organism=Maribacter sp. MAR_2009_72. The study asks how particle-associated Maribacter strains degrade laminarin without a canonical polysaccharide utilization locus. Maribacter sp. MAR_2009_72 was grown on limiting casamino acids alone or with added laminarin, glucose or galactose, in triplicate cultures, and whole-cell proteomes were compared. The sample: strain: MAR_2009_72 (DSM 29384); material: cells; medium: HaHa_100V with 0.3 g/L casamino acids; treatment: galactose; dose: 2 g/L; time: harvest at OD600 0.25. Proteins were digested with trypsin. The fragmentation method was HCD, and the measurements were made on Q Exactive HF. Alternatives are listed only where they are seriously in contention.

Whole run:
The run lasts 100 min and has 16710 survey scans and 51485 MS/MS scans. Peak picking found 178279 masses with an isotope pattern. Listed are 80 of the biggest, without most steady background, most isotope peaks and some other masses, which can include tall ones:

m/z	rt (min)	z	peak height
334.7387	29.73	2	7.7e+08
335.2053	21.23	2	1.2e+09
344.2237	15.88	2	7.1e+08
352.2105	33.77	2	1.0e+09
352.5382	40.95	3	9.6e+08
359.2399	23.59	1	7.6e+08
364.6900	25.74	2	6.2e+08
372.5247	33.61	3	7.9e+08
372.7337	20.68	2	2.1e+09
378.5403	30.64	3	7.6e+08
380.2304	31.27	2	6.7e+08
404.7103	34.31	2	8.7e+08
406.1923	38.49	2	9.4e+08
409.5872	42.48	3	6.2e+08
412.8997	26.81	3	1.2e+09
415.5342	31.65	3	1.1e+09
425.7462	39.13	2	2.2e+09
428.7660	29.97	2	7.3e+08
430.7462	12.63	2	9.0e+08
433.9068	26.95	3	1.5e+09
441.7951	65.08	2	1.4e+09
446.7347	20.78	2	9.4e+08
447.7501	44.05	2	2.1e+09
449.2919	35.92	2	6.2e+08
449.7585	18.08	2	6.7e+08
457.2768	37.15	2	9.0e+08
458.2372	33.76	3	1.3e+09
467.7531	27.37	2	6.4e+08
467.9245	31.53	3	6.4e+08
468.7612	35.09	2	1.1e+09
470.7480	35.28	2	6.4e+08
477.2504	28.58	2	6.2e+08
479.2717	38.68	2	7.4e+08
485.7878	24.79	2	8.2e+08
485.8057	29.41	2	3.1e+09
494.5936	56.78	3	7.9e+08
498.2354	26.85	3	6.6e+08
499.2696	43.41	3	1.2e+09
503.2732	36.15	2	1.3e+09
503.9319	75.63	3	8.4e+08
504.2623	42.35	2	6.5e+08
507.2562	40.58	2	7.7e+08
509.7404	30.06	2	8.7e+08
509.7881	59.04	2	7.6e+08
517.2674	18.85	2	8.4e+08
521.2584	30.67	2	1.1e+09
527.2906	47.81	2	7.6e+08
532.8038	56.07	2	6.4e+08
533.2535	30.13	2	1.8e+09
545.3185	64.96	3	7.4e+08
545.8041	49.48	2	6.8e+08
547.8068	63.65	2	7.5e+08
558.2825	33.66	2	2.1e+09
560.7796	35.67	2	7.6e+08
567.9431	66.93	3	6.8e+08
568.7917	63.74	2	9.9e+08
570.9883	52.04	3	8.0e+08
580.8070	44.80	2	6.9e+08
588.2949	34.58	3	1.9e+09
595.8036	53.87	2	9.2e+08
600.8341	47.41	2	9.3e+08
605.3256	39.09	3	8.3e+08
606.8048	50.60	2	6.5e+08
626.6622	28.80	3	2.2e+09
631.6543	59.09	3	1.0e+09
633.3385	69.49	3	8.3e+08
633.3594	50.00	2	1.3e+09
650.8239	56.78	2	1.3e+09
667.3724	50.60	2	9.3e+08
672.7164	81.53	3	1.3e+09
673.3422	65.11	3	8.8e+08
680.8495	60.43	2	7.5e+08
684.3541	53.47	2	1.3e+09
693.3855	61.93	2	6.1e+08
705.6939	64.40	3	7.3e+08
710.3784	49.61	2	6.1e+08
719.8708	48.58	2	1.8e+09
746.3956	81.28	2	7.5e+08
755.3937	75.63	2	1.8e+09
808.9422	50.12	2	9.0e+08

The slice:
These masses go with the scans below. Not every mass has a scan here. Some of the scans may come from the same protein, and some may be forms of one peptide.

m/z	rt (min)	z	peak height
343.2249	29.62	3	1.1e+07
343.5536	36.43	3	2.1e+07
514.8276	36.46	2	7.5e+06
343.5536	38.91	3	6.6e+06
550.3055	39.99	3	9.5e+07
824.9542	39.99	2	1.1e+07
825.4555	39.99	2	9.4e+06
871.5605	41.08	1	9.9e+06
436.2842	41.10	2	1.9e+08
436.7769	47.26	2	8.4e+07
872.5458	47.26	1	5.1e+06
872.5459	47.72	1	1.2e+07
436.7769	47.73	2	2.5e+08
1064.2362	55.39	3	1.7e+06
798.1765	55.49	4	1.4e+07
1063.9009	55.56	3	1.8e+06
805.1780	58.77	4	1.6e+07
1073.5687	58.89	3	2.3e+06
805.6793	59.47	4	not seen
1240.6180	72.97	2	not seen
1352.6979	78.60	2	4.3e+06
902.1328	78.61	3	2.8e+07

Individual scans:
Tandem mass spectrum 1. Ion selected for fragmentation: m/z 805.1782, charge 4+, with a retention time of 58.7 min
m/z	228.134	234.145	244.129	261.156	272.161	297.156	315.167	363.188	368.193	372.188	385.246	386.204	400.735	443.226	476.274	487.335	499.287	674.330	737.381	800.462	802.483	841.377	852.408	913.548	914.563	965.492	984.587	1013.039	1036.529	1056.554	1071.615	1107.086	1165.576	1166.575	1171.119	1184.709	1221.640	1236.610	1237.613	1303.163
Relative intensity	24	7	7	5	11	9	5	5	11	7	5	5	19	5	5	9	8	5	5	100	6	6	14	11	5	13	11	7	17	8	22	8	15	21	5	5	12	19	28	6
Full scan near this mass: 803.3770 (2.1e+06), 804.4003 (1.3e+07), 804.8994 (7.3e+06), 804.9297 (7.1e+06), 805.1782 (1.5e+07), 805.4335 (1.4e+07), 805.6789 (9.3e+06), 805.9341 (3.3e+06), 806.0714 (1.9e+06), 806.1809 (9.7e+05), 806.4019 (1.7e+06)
Best hit: NLSALLYTQTSPGRGETGADISAIPTDAIKR with an M+1 precursor (confidence 99%)
Source protein: Iron complex outermembrane recepter protein (SAMN05192545_1577, A0ABY0UEB9, Maribacter dokdonensis)
Fragment ions:
b2 228.134
internal LSA 272.161
b3-H2O 297.156
b3 315.167
b4-H2O 368.193
internal LSAL 385.246
b4 386.204
y7^2+ 400.735
y4 487.335
b5 499.287
y7 800.462
y8 913.548
y9 984.587
y20^2+ 1013.039
y21^2+ 1056.554
y10 1071.615
y22^2+ 1107.086
y23^2+ 1171.119
y11 1184.709
y24^2+ 1221.640
y25^2+ 1303.163

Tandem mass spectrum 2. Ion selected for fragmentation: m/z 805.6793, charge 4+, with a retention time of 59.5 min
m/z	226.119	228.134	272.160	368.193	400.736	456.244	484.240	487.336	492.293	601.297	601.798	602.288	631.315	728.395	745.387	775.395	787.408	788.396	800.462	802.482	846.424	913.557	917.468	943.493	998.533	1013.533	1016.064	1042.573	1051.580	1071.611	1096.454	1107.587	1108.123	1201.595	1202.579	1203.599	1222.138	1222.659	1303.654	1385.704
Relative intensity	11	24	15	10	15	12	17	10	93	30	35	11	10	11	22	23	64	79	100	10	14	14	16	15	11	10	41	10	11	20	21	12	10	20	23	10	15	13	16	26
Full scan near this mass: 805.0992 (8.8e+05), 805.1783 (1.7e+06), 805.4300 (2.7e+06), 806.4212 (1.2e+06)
Best hit: NLSALLYTQTSPGRGETGADISAIPTDAIKR with an M+3 precursor (confidence 50%); or NLSALLYTQ[Deamidated]TSPGRGETGADISAIPTDAIKR with an M+2 precursor (confidence 10%)
Either deamidation, or the instrument picked a heavier isotope.
Source protein: Iron complex outermembrane recepter protein (SAMN05192545_1577, A0ABY0UEB9, Maribacter dokdonensis), if the peptide is right
Fragment ions (best match):
b2 228.134
internal LSA 272.160
b4-H2O 368.193
y7^2+ 400.736
y4 487.336
y7 800.462
y10 1071.611

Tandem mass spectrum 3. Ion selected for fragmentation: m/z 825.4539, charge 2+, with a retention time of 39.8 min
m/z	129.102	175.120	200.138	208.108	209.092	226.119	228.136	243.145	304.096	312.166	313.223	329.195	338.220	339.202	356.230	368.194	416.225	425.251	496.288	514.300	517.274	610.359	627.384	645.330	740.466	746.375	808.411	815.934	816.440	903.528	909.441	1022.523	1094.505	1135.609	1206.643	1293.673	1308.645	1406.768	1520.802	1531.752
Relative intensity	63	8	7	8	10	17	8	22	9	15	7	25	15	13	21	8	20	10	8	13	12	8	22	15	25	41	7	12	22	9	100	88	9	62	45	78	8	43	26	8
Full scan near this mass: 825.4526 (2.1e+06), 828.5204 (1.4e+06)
Best hit: KNLSALLYTQTSPGR with an M+1 precursor (confidence 99%)
Source protein: Iron complex outermembrane recepter protein (SAMN05192545_1577, A0ABY0UEB9, Maribacter dokdonensis)
Fragment ions:
y1 175.120
internal NL-CO 200.138
b2-NH3 226.119
internal NL 228.136
b2 243.145
y3-NH3 312.166
y3 329.195
b3-H2O 338.220
b3-NH3 339.202
b3 356.230
y4 416.225
b4-H2O 425.251
b5-H2O 496.288
b5 514.300
y5 517.274
b6-NH3 610.359
b6 627.384
y6 645.330
b7 740.466
y7 746.375
parent-H2O^2+ 815.934
parent-NH3^2+ 816.440
b8 903.528
y8 909.441
y9 1022.523
y10 1135.609
y11 1206.643
y12 1293.673
y13 1406.768
y14 1520.802

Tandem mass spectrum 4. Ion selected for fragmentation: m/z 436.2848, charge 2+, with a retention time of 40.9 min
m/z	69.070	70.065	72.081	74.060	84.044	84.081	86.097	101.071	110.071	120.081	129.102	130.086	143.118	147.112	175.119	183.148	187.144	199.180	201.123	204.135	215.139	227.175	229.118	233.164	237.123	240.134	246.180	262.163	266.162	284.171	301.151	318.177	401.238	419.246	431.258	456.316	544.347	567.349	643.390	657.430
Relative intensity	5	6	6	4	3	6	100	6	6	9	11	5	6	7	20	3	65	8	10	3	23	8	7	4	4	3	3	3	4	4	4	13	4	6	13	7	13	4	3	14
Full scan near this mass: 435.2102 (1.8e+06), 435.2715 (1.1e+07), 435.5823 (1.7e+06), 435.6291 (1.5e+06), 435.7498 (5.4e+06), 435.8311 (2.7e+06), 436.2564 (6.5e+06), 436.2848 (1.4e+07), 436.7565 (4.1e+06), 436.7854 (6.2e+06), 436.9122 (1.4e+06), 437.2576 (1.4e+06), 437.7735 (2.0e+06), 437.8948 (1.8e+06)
Best hit: TLILINGK (confidence 99%)
Source protein: Iron complex outermembrane recepter protein (SAMN05192545_1577, A0ABY0UEB9, Maribacter dokdonensis)
Fragment ions:
a1 74.060
imm K-NH3 84.081
imm L/I 86.097
y1-H2O 129.102
y1-NH3 130.086
y1 147.112
a2 187.144
internal LI-CO 199.180
y2 204.135
b2 215.139
internal LI 227.175
y3-NH3 301.151
y3 318.177
y4 431.258
y5 544.347
y6 657.430

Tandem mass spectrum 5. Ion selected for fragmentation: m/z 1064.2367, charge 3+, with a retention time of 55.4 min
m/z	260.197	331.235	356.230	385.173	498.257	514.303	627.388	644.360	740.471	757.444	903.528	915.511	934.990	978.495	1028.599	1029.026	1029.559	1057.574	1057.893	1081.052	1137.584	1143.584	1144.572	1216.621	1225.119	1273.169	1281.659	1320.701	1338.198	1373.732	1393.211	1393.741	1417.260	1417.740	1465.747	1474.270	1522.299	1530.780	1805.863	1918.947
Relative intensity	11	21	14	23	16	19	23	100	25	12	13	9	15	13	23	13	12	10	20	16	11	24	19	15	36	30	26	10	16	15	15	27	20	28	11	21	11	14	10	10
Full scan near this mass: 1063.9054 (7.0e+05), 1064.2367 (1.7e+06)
Best hit: KNLSALLYTQTSPGRGETGADISAIPTDAIK with an M+2 precursor (confidence 99%)
Source protein: Iron complex outermembrane recepter protein (SAMN05192545_1577, A0ABY0UEB9, Maribacter dokdonensis)
Fragment ions:
y2 260.197
y3 331.235
b3 356.230
internal PTDA 385.173
internal PTDAI 498.257
b5 514.303
b6 627.388
y6 644.360
b7 740.471
y7 757.444
b8 903.528
y9 915.511
y19^2+ 934.990
y20^2+ 978.495
y10 1028.599
y21^2+ 1029.026
parent-H2O^3+ 1057.574
parent-NH3^3+ 1057.893
b21^2+ 1081.052
b22^2+ 1137.584
y23^2+ 1143.584
b24^2+ 1216.621
y24^2+ 1225.119
b25^2+ 1273.169
y25^2+ 1281.659
b12 1320.701
y26^2+ 1338.198
y27^2+ 1373.732
y28^2+ 1417.260
b13 1417.740
y30-NH3^2+ 1522.299
y30^2+ 1530.780

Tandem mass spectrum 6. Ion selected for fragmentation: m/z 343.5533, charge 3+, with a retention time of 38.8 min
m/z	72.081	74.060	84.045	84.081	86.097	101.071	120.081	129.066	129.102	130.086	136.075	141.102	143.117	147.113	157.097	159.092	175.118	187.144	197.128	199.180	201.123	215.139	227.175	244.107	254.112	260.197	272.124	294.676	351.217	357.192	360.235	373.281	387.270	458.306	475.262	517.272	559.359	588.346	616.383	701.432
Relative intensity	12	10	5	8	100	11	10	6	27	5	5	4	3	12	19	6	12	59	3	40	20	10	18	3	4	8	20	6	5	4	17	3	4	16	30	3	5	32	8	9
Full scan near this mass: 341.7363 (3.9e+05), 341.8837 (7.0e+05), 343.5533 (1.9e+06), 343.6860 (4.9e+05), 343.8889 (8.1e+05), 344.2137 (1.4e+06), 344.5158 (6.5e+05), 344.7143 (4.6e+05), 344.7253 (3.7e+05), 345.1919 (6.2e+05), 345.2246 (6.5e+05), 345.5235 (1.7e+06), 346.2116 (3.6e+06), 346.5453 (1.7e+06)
Against scan 4, this peptide measures about 157.08 Da heavier. Shared peaks include scan 4's b2. Moved by the same mass: scan 4's y3 to 475.262 (y4 here), y4 to 588.346 (y5 here), y5 to 701.432 (y6 here).
Best hit: TLILIN[Deamidated]GKR (confidence 99%)
Source protein: Iron complex outermembrane recepter protein (SAMN05192545_1577, A0ABY0UEB9, Maribacter dokdonensis)
Fragment ions:
a1 74.060
imm K-NH3 84.081
imm L/I 86.097
y1 175.118
a2 187.144
b2-H2O 197.128
internal LI-CO 199.180
b2 215.139
internal LI 227.175
y5^2+ 294.676
y6^2+ 351.217
y3 360.235
y4 475.262
y5 588.346
y6 701.432

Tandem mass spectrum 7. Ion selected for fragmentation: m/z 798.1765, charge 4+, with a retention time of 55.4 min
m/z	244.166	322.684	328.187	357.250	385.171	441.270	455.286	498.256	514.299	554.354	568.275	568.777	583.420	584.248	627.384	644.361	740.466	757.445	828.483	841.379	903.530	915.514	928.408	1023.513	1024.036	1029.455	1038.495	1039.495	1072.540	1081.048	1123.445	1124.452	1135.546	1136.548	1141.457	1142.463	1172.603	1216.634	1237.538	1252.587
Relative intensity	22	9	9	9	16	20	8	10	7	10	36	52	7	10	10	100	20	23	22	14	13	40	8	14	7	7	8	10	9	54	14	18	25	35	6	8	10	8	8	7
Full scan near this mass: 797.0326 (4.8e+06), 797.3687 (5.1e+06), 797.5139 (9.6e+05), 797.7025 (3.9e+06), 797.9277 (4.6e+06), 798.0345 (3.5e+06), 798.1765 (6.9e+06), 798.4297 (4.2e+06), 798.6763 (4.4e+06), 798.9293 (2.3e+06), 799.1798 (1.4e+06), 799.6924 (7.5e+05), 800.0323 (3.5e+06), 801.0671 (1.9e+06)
Best hit: KNLSALLYTQTSPGRGETGADISAIPTDAIK with an M+1 precursor (confidence 90%)
Source protein: Iron complex outermembrane recepter protein (SAMN05192545_1577, A0ABY0UEB9, Maribacter dokdonensis)
Fragment ions:
y6^2+ 322.684
internal PTDA 385.171
internal PTDAI 498.256
b5 514.299
b6 627.384
y6 644.361
b7 740.466
y7 757.445
y8 828.483
b8 903.530
y9 915.514
b21-NH3^2+ 1072.540
b21^2+ 1081.048
b23-NH3^2+ 1172.603
b24^2+ 1216.634

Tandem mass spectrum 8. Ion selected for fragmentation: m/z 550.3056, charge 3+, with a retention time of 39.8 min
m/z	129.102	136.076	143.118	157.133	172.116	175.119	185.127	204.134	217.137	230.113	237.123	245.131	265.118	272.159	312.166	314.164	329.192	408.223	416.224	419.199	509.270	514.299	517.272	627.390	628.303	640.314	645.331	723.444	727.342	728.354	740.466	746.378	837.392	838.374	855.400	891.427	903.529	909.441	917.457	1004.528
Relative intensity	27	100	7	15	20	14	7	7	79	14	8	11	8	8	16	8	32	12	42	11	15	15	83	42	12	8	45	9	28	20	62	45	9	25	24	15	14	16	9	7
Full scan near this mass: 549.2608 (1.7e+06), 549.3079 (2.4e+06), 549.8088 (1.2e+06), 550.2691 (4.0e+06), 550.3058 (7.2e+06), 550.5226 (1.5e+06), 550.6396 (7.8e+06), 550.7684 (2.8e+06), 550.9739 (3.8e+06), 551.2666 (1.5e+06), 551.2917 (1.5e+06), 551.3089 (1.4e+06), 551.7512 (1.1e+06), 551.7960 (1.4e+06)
Best hit: KNLSALLYTQTSPGR (confidence 99%)
Source protein: Iron complex outermembrane recepter protein (SAMN05192545_1577, A0ABY0UEB9, Maribacter dokdonensis)
Fragment ions:
imm Y 136.076
internal AL-CO 157.133
y1 175.119
internal AL 185.127
internal TQ 230.113
internal YT-CO 237.123
internal YT 265.118
internal LSA 272.159
y3-NH3 312.166
y6-H2O^2+ 314.164
y3 329.192
y4 416.224
b5 514.299
y5 517.272
y6-NH3 628.303
y6 645.331
b7-NH3 723.444
b7 740.466
y7 746.378
y8-H2O 891.427
b8 903.529
y8 909.441
Probable co-eluting peptide: MIQSMTGFGK [z=2] - y2 204.134, b2 245.131, y4 408.223, y5 509.270, y6 640.314, y7 727.342, y8 855.400

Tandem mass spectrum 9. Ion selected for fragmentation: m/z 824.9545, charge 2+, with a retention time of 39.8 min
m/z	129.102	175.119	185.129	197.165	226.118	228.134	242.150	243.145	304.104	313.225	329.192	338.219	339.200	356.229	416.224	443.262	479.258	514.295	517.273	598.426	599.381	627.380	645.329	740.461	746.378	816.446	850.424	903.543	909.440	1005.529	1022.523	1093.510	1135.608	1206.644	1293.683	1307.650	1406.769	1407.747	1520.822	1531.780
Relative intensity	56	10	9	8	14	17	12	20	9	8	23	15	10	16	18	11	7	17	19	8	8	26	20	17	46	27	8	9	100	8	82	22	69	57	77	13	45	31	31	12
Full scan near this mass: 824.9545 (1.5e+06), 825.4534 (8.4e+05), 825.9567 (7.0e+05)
Same neutral mass as scan 8, in a different charge state and at about the same time. Shared peaks include scan 8's b7, y1, y3, y4, y5, y6, y7 and y8.
Best hit: KNLSALLYTQTSPGR (confidence 99%)
Source protein: Iron complex outermembrane recepter protein (SAMN05192545_1577, A0ABY0UEB9, Maribacter dokdonensis)
Fragment ions:
y1 175.119
internal AL 185.129
b2-NH3 226.118
internal NL 228.134
b2 243.145
y3 329.192
b3-H2O 338.219
b3-NH3 339.200
b3 356.229
y4 416.224
b4 443.262
b5 514.295
y5 517.273
b6 627.380
y6 645.329
b7 740.461
y7 746.378
parent-NH3^2+ 816.446
y8 909.440
y9 1022.523
y10 1135.608
y11 1206.644
y12 1293.683
y13 1406.769

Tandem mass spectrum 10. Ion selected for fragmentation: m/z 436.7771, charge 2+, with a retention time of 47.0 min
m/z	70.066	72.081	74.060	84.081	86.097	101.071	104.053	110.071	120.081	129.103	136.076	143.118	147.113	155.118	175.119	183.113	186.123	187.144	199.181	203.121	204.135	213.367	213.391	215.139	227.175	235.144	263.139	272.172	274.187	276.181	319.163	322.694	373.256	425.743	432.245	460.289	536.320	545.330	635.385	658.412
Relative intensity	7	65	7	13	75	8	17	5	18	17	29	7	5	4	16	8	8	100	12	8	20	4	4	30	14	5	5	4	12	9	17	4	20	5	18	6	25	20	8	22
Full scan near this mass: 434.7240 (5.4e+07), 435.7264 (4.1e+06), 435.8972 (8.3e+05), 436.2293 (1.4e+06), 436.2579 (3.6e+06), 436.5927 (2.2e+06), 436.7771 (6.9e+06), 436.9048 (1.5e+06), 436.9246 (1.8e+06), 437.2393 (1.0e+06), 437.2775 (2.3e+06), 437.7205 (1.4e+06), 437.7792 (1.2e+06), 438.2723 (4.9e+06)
Relative to scan 4, this peptide measures about 0.98 Da heavier. Shared peaks include that scan's b2, y1 and y2. Shifted by that mass: that scan's y3 to 319.163, y4 to 432.245, y5 to 545.330, y6 to 658.412.
Best hit: TLILIN[Deamidated]GK (confidence 99%)
Source protein: Iron complex outermembrane recepter protein (SAMN05192545_1577, A0ABY0UEB9, Maribacter dokdonensis)
Fragment ions:
a1 74.060
imm K-NH3 84.081
imm L/I 86.097
y1-H2O 129.103
y1 147.113
y2-H2O 186.123
a2 187.144
internal LI-CO 199.181
y2 204.135
b2 215.139
internal LI 227.175
y3 319.163
y4 432.245
y5 545.330
y6 658.412

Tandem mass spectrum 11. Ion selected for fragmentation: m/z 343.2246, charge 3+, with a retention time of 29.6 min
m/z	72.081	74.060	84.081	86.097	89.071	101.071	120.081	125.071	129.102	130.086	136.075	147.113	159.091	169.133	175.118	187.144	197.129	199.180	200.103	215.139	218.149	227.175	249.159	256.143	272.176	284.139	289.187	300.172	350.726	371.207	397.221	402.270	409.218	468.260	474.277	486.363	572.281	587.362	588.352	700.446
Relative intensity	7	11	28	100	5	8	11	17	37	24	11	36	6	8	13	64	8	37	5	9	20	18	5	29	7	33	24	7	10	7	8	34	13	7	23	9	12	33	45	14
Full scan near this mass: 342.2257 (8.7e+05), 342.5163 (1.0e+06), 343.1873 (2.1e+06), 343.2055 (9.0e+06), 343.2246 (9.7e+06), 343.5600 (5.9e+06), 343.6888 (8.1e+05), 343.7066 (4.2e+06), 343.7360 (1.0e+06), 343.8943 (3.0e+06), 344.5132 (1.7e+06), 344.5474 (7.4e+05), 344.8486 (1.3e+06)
Relative to scan 6, the neutral mass is about 0.99 Da lighter. The peaks in common include scan 6's b2 and y1. Shifted by that mass, divided by the ion's charge: that scan's y4 to 474.277, y5 to 587.362, y6 to 700.446, y6^2+ to 350.726.
Best hit: TLILINGKR (confidence 80%)
Source protein: Iron complex outermembrane recepter protein (SAMN05192545_1577, A0ABY0UEB9, Maribacter dokdonensis), if the peptide is right
Fragment ions:
a1 74.060
imm K-NH3 84.081
imm L/I 86.097
y1 175.118
a2 187.144
b2-H2O 197.129
b2 215.139
y6^2+ 350.726
y4 474.277
y5 587.362
y6 700.446

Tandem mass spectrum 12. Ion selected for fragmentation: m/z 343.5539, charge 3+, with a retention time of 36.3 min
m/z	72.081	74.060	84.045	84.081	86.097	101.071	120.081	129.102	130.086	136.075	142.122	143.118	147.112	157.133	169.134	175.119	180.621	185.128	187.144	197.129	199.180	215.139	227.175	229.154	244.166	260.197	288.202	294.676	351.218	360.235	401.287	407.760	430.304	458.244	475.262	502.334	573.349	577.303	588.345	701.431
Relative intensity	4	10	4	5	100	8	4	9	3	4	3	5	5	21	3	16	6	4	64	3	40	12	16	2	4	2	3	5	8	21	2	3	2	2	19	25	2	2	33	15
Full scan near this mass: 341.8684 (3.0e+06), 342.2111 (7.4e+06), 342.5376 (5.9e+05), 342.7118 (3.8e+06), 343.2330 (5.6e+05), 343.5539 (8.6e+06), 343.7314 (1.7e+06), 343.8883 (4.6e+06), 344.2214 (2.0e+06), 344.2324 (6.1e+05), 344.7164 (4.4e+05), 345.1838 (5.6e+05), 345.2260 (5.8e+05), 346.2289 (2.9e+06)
The same precursor as scan 6, but 2 min earlier. Shared peaks include scan 6's b2, y1, y3, y4, y5, y5^2+, y6 and y6^2+.
Best hit: TLILIN[Deamidated]GKR (confidence 99%)
Source protein: Iron complex outermembrane recepter protein (SAMN05192545_1577, A0ABY0UEB9, Maribacter dokdonensis)
Fragment ions:
a1 74.060
imm K-NH3 84.081
imm L/I 86.097
y1 175.119
y3^2+ 180.621
a2 187.144
b2-H2O 197.129
internal LI-CO 199.180
b2 215.139
internal LI 227.175
y5^2+ 294.676
y6^2+ 351.218
y3 360.235
y7^2+ 407.760
y4 475.262
y5 588.345
y6 701.431

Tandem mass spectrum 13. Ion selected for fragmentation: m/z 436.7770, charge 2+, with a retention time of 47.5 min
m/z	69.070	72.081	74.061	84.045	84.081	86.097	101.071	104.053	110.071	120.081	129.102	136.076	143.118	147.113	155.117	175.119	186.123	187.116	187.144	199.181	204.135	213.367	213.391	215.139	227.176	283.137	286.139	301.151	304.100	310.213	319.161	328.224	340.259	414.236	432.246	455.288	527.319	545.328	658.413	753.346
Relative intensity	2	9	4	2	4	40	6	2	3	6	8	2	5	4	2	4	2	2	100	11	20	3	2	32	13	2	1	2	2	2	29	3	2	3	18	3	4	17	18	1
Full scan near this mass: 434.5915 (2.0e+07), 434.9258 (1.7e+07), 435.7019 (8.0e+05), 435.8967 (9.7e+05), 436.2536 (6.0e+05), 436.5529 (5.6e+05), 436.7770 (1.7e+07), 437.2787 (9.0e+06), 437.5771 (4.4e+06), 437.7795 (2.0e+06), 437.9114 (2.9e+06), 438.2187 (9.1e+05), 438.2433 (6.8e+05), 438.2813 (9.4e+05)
The same precursor as scan 10. Recurring here: that scan's b2, y1, y2, y3, y4, y5 and y6.
Best hit: TLILIN[Deamidated]GK (confidence 99%)
Source protein: Iron complex outermembrane recepter protein (SAMN05192545_1577, A0ABY0UEB9, Maribacter dokdonensis)
Fragment ions:
a1 74.061
imm K-NH3 84.081
imm L/I 86.097
y1-H2O 129.102
y1 147.113
y2-H2O 186.123
a2 187.144
internal LI-CO 199.181
y2 204.135
b2 215.139
internal LI 227.176
internal IN[Deamidated]G 286.139
y3-H2O 301.151
b3-H2O 310.213
y3 319.161
b3 328.224
internal LIL 340.259
y4-H2O 414.236
y4 432.246
internal ILIN[Deamidated] 455.288
y5 545.328
y6 658.413

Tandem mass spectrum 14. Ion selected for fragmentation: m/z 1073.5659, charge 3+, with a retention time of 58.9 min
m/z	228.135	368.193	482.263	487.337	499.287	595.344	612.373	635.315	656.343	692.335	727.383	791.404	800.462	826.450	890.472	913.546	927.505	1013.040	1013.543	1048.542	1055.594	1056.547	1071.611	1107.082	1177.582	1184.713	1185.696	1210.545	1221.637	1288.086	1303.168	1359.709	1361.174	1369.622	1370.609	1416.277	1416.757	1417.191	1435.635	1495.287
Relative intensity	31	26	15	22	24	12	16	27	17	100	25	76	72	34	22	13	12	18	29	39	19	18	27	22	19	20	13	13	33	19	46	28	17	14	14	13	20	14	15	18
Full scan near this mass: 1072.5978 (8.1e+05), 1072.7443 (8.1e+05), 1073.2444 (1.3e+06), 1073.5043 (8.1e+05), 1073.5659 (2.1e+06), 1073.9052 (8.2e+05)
Best hit: NLSALLYTQTSPGRGETGADISAIPTDAIKR with an M+2 precursor (confidence 90%)
Source protein: Iron complex outermembrane recepter protein (SAMN05192545_1577, A0ABY0UEB9, Maribacter dokdonensis)
Fragment ions:
b2 228.135
b4-H2O 368.193
b5-NH3 482.263
y4 487.337
b5 499.287
b6-NH3 595.344
b6 612.373
y7 800.462
y8 913.546
y20^2+ 1013.040
y20^2+ 13C 1013.543
y21^2+ 1056.547
y10 1071.611
y22^2+ 1107.082
y11 1184.713
y24^2+ 1221.637
y25^2+ 1303.168
y26^2+ 1359.709
y29^2+ 1495.287

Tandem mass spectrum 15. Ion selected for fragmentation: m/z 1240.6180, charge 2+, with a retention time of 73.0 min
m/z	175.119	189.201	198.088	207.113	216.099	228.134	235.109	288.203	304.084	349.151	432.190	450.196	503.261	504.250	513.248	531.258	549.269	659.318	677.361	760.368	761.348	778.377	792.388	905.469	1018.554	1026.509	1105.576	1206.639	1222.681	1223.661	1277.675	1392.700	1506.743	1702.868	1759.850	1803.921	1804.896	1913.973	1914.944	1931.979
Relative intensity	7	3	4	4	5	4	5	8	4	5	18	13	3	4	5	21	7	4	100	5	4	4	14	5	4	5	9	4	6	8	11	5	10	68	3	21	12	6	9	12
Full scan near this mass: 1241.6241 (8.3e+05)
Best hit: SFNTVQTPVNDATSLLDPYEIR (confidence 99%)
Source protein: Iron complex outermembrane recepter protein (SAMN05192545_1577, A0ABY0UEB9, Maribacter dokdonensis)
Fragment ions:
y1 175.119
internal NT-H2O 198.088
a2 207.113
internal NT 216.099
internal VQ 228.134
b2 235.109
y2 288.203
b3 349.151
b4-H2O 432.190
b4 450.196
b5-H2O 531.258
b5 549.269
b6-H2O 659.318
y5 677.361
b7-H2O 760.368
b7-NH3 761.348
b7 778.377
y6 792.388
y7 905.469
y8 1018.554
y10 1206.639
y11 1277.675
y12 1392.700
y13 1506.743
y15 1702.868
y16 1803.921
y17-H2O 1913.973
y17-NH3 1914.944
y17 1931.979

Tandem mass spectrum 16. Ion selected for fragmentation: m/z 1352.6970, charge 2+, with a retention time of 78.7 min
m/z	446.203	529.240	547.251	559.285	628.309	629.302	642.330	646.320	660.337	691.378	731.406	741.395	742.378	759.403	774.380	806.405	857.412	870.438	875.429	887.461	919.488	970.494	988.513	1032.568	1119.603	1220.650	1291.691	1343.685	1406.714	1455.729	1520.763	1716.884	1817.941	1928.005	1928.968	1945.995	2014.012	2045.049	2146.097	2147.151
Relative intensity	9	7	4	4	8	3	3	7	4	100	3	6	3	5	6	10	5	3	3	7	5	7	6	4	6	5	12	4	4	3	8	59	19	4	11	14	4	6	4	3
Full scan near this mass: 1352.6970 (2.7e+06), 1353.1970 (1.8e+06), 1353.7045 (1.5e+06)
Best hit: IPSFNTVQTPVNDATSLLDPYE[Methyl]IR (confidence 85%)
Source protein: Iron complex outermembrane recepter protein (SAMN05192545_1577, A0ABY0UEB9, Maribacter dokdonensis)
Fragment ions:
internal PSFN 446.203
internal PSFNT 547.251
b5 559.285
b6-H2O 642.330
internal PSFNTV 646.320
b6 660.337
y5 691.378
a7 731.406
b7-H2O 741.395
b7-NH3 742.378
b7 759.403
y6 806.405
b8-NH3 870.438
b8 887.461
y7 919.488
b9-H2O 970.494
b9 988.513
y8 1032.568
y9 1119.603
y10 1220.650
y11 1291.691
parent-H2O^2+ 1343.685
y12 1406.714
y13 1520.763
y15 1716.884
y16 1817.941
y17-NH3 1928.968
y17 1945.995
b19 2014.012
y18 2045.049
y19 2146.097

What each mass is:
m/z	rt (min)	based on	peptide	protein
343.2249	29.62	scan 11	TLILINGKR (uncertain)	Iron complex outermembrane recepter protein (A0ABY0UEB9), if the peptide is right
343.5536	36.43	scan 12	TLILIN[Deamidated]GKR	Iron complex outermembrane recepter protein (A0ABY0UEB9)
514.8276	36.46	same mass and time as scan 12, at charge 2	TLILIN[Deamidated]GKR	Iron complex outermembrane recepter protein (A0ABY0UEB9)
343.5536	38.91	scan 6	TLILIN[Deamidated]GKR	Iron complex outermembrane recepter protein (A0ABY0UEB9)
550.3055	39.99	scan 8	KNLSALLYTQTSPGR	Iron complex outermembrane recepter protein (A0ABY0UEB9)
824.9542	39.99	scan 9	KNLSALLYTQTSPGR	Iron complex outermembrane recepter protein (A0ABY0UEB9)
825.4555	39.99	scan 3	KNLSALLYTQTSPGR with an M+1 precursor	Iron complex outermembrane recepter protein (A0ABY0UEB9)
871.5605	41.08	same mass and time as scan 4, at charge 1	TLILINGK	Iron complex outermembrane recepter protein (A0ABY0UEB9)
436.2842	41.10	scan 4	TLILINGK	Iron complex outermembrane recepter protein (A0ABY0UEB9)
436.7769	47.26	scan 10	TLILIN[Deamidated]GK	Iron complex outermembrane recepter protein (A0ABY0UEB9)
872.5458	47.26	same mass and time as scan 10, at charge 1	TLILIN[Deamidated]GK	Iron complex outermembrane recepter protein (A0ABY0UEB9)
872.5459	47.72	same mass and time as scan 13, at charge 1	TLILIN[Deamidated]GK	Iron complex outermembrane recepter protein (A0ABY0UEB9)
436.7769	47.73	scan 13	TLILIN[Deamidated]GK	Iron complex outermembrane recepter protein (A0ABY0UEB9)
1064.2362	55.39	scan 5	KNLSALLYTQTSPGRGETGADISAIPTDAIK with an M+2 precursor	Iron complex outermembrane recepter protein (A0ABY0UEB9)
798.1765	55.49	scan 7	KNLSALLYTQTSPGRGETGADISAIPTDAIK with an M+1 precursor	Iron complex outermembrane recepter protein (A0ABY0UEB9)
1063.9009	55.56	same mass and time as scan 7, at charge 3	KNLSALLYTQTSPGRGETGADISAIPTDAIK with an M+1 precursor	Iron complex outermembrane recepter protein (A0ABY0UEB9)
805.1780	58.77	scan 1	NLSALLYTQTSPGRGETGADISAIPTDAIKR with an M+1 precursor	Iron complex outermembrane recepter protein (A0ABY0UEB9)
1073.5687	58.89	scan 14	NLSALLYTQTSPGRGETGADISAIPTDAIKR with an M+2 precursor	Iron complex outermembrane recepter protein (A0ABY0UEB9)
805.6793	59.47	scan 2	NLSALLYTQTSPGRGETGADISAIPTDAIKR with an M+3 precursor (only a guess)	Iron complex outermembrane recepter protein (A0ABY0UEB9), if the peptide is right
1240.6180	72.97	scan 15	SFNTVQTPVNDATSLLDPYEIR	Iron complex outermembrane recepter protein (A0ABY0UEB9)
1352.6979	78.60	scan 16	IPSFNTVQTPVNDATSLLDPYE[Methyl]IR	Iron complex outermembrane recepter protein (A0ABY0UEB9)
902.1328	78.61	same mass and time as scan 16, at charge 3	IPSFNTVQTPVNDATSLLDPYE[Methyl]IR	Iron complex outermembrane recepter protein (A0ABY0UEB9)

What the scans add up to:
- Scans 1, 3, 4, 5, 6, 7, 8, 9, 10, 12, 13, 14, 15 and 16: 7 peptides of Iron complex outermembrane recepter protein (SAMN05192545_1577, A0ABY0UEB9, Maribacter dokdonensis). These scans cover residues 249-272 and 279-319 of its 1039 residues. Scans 2 and 11 may belong here too.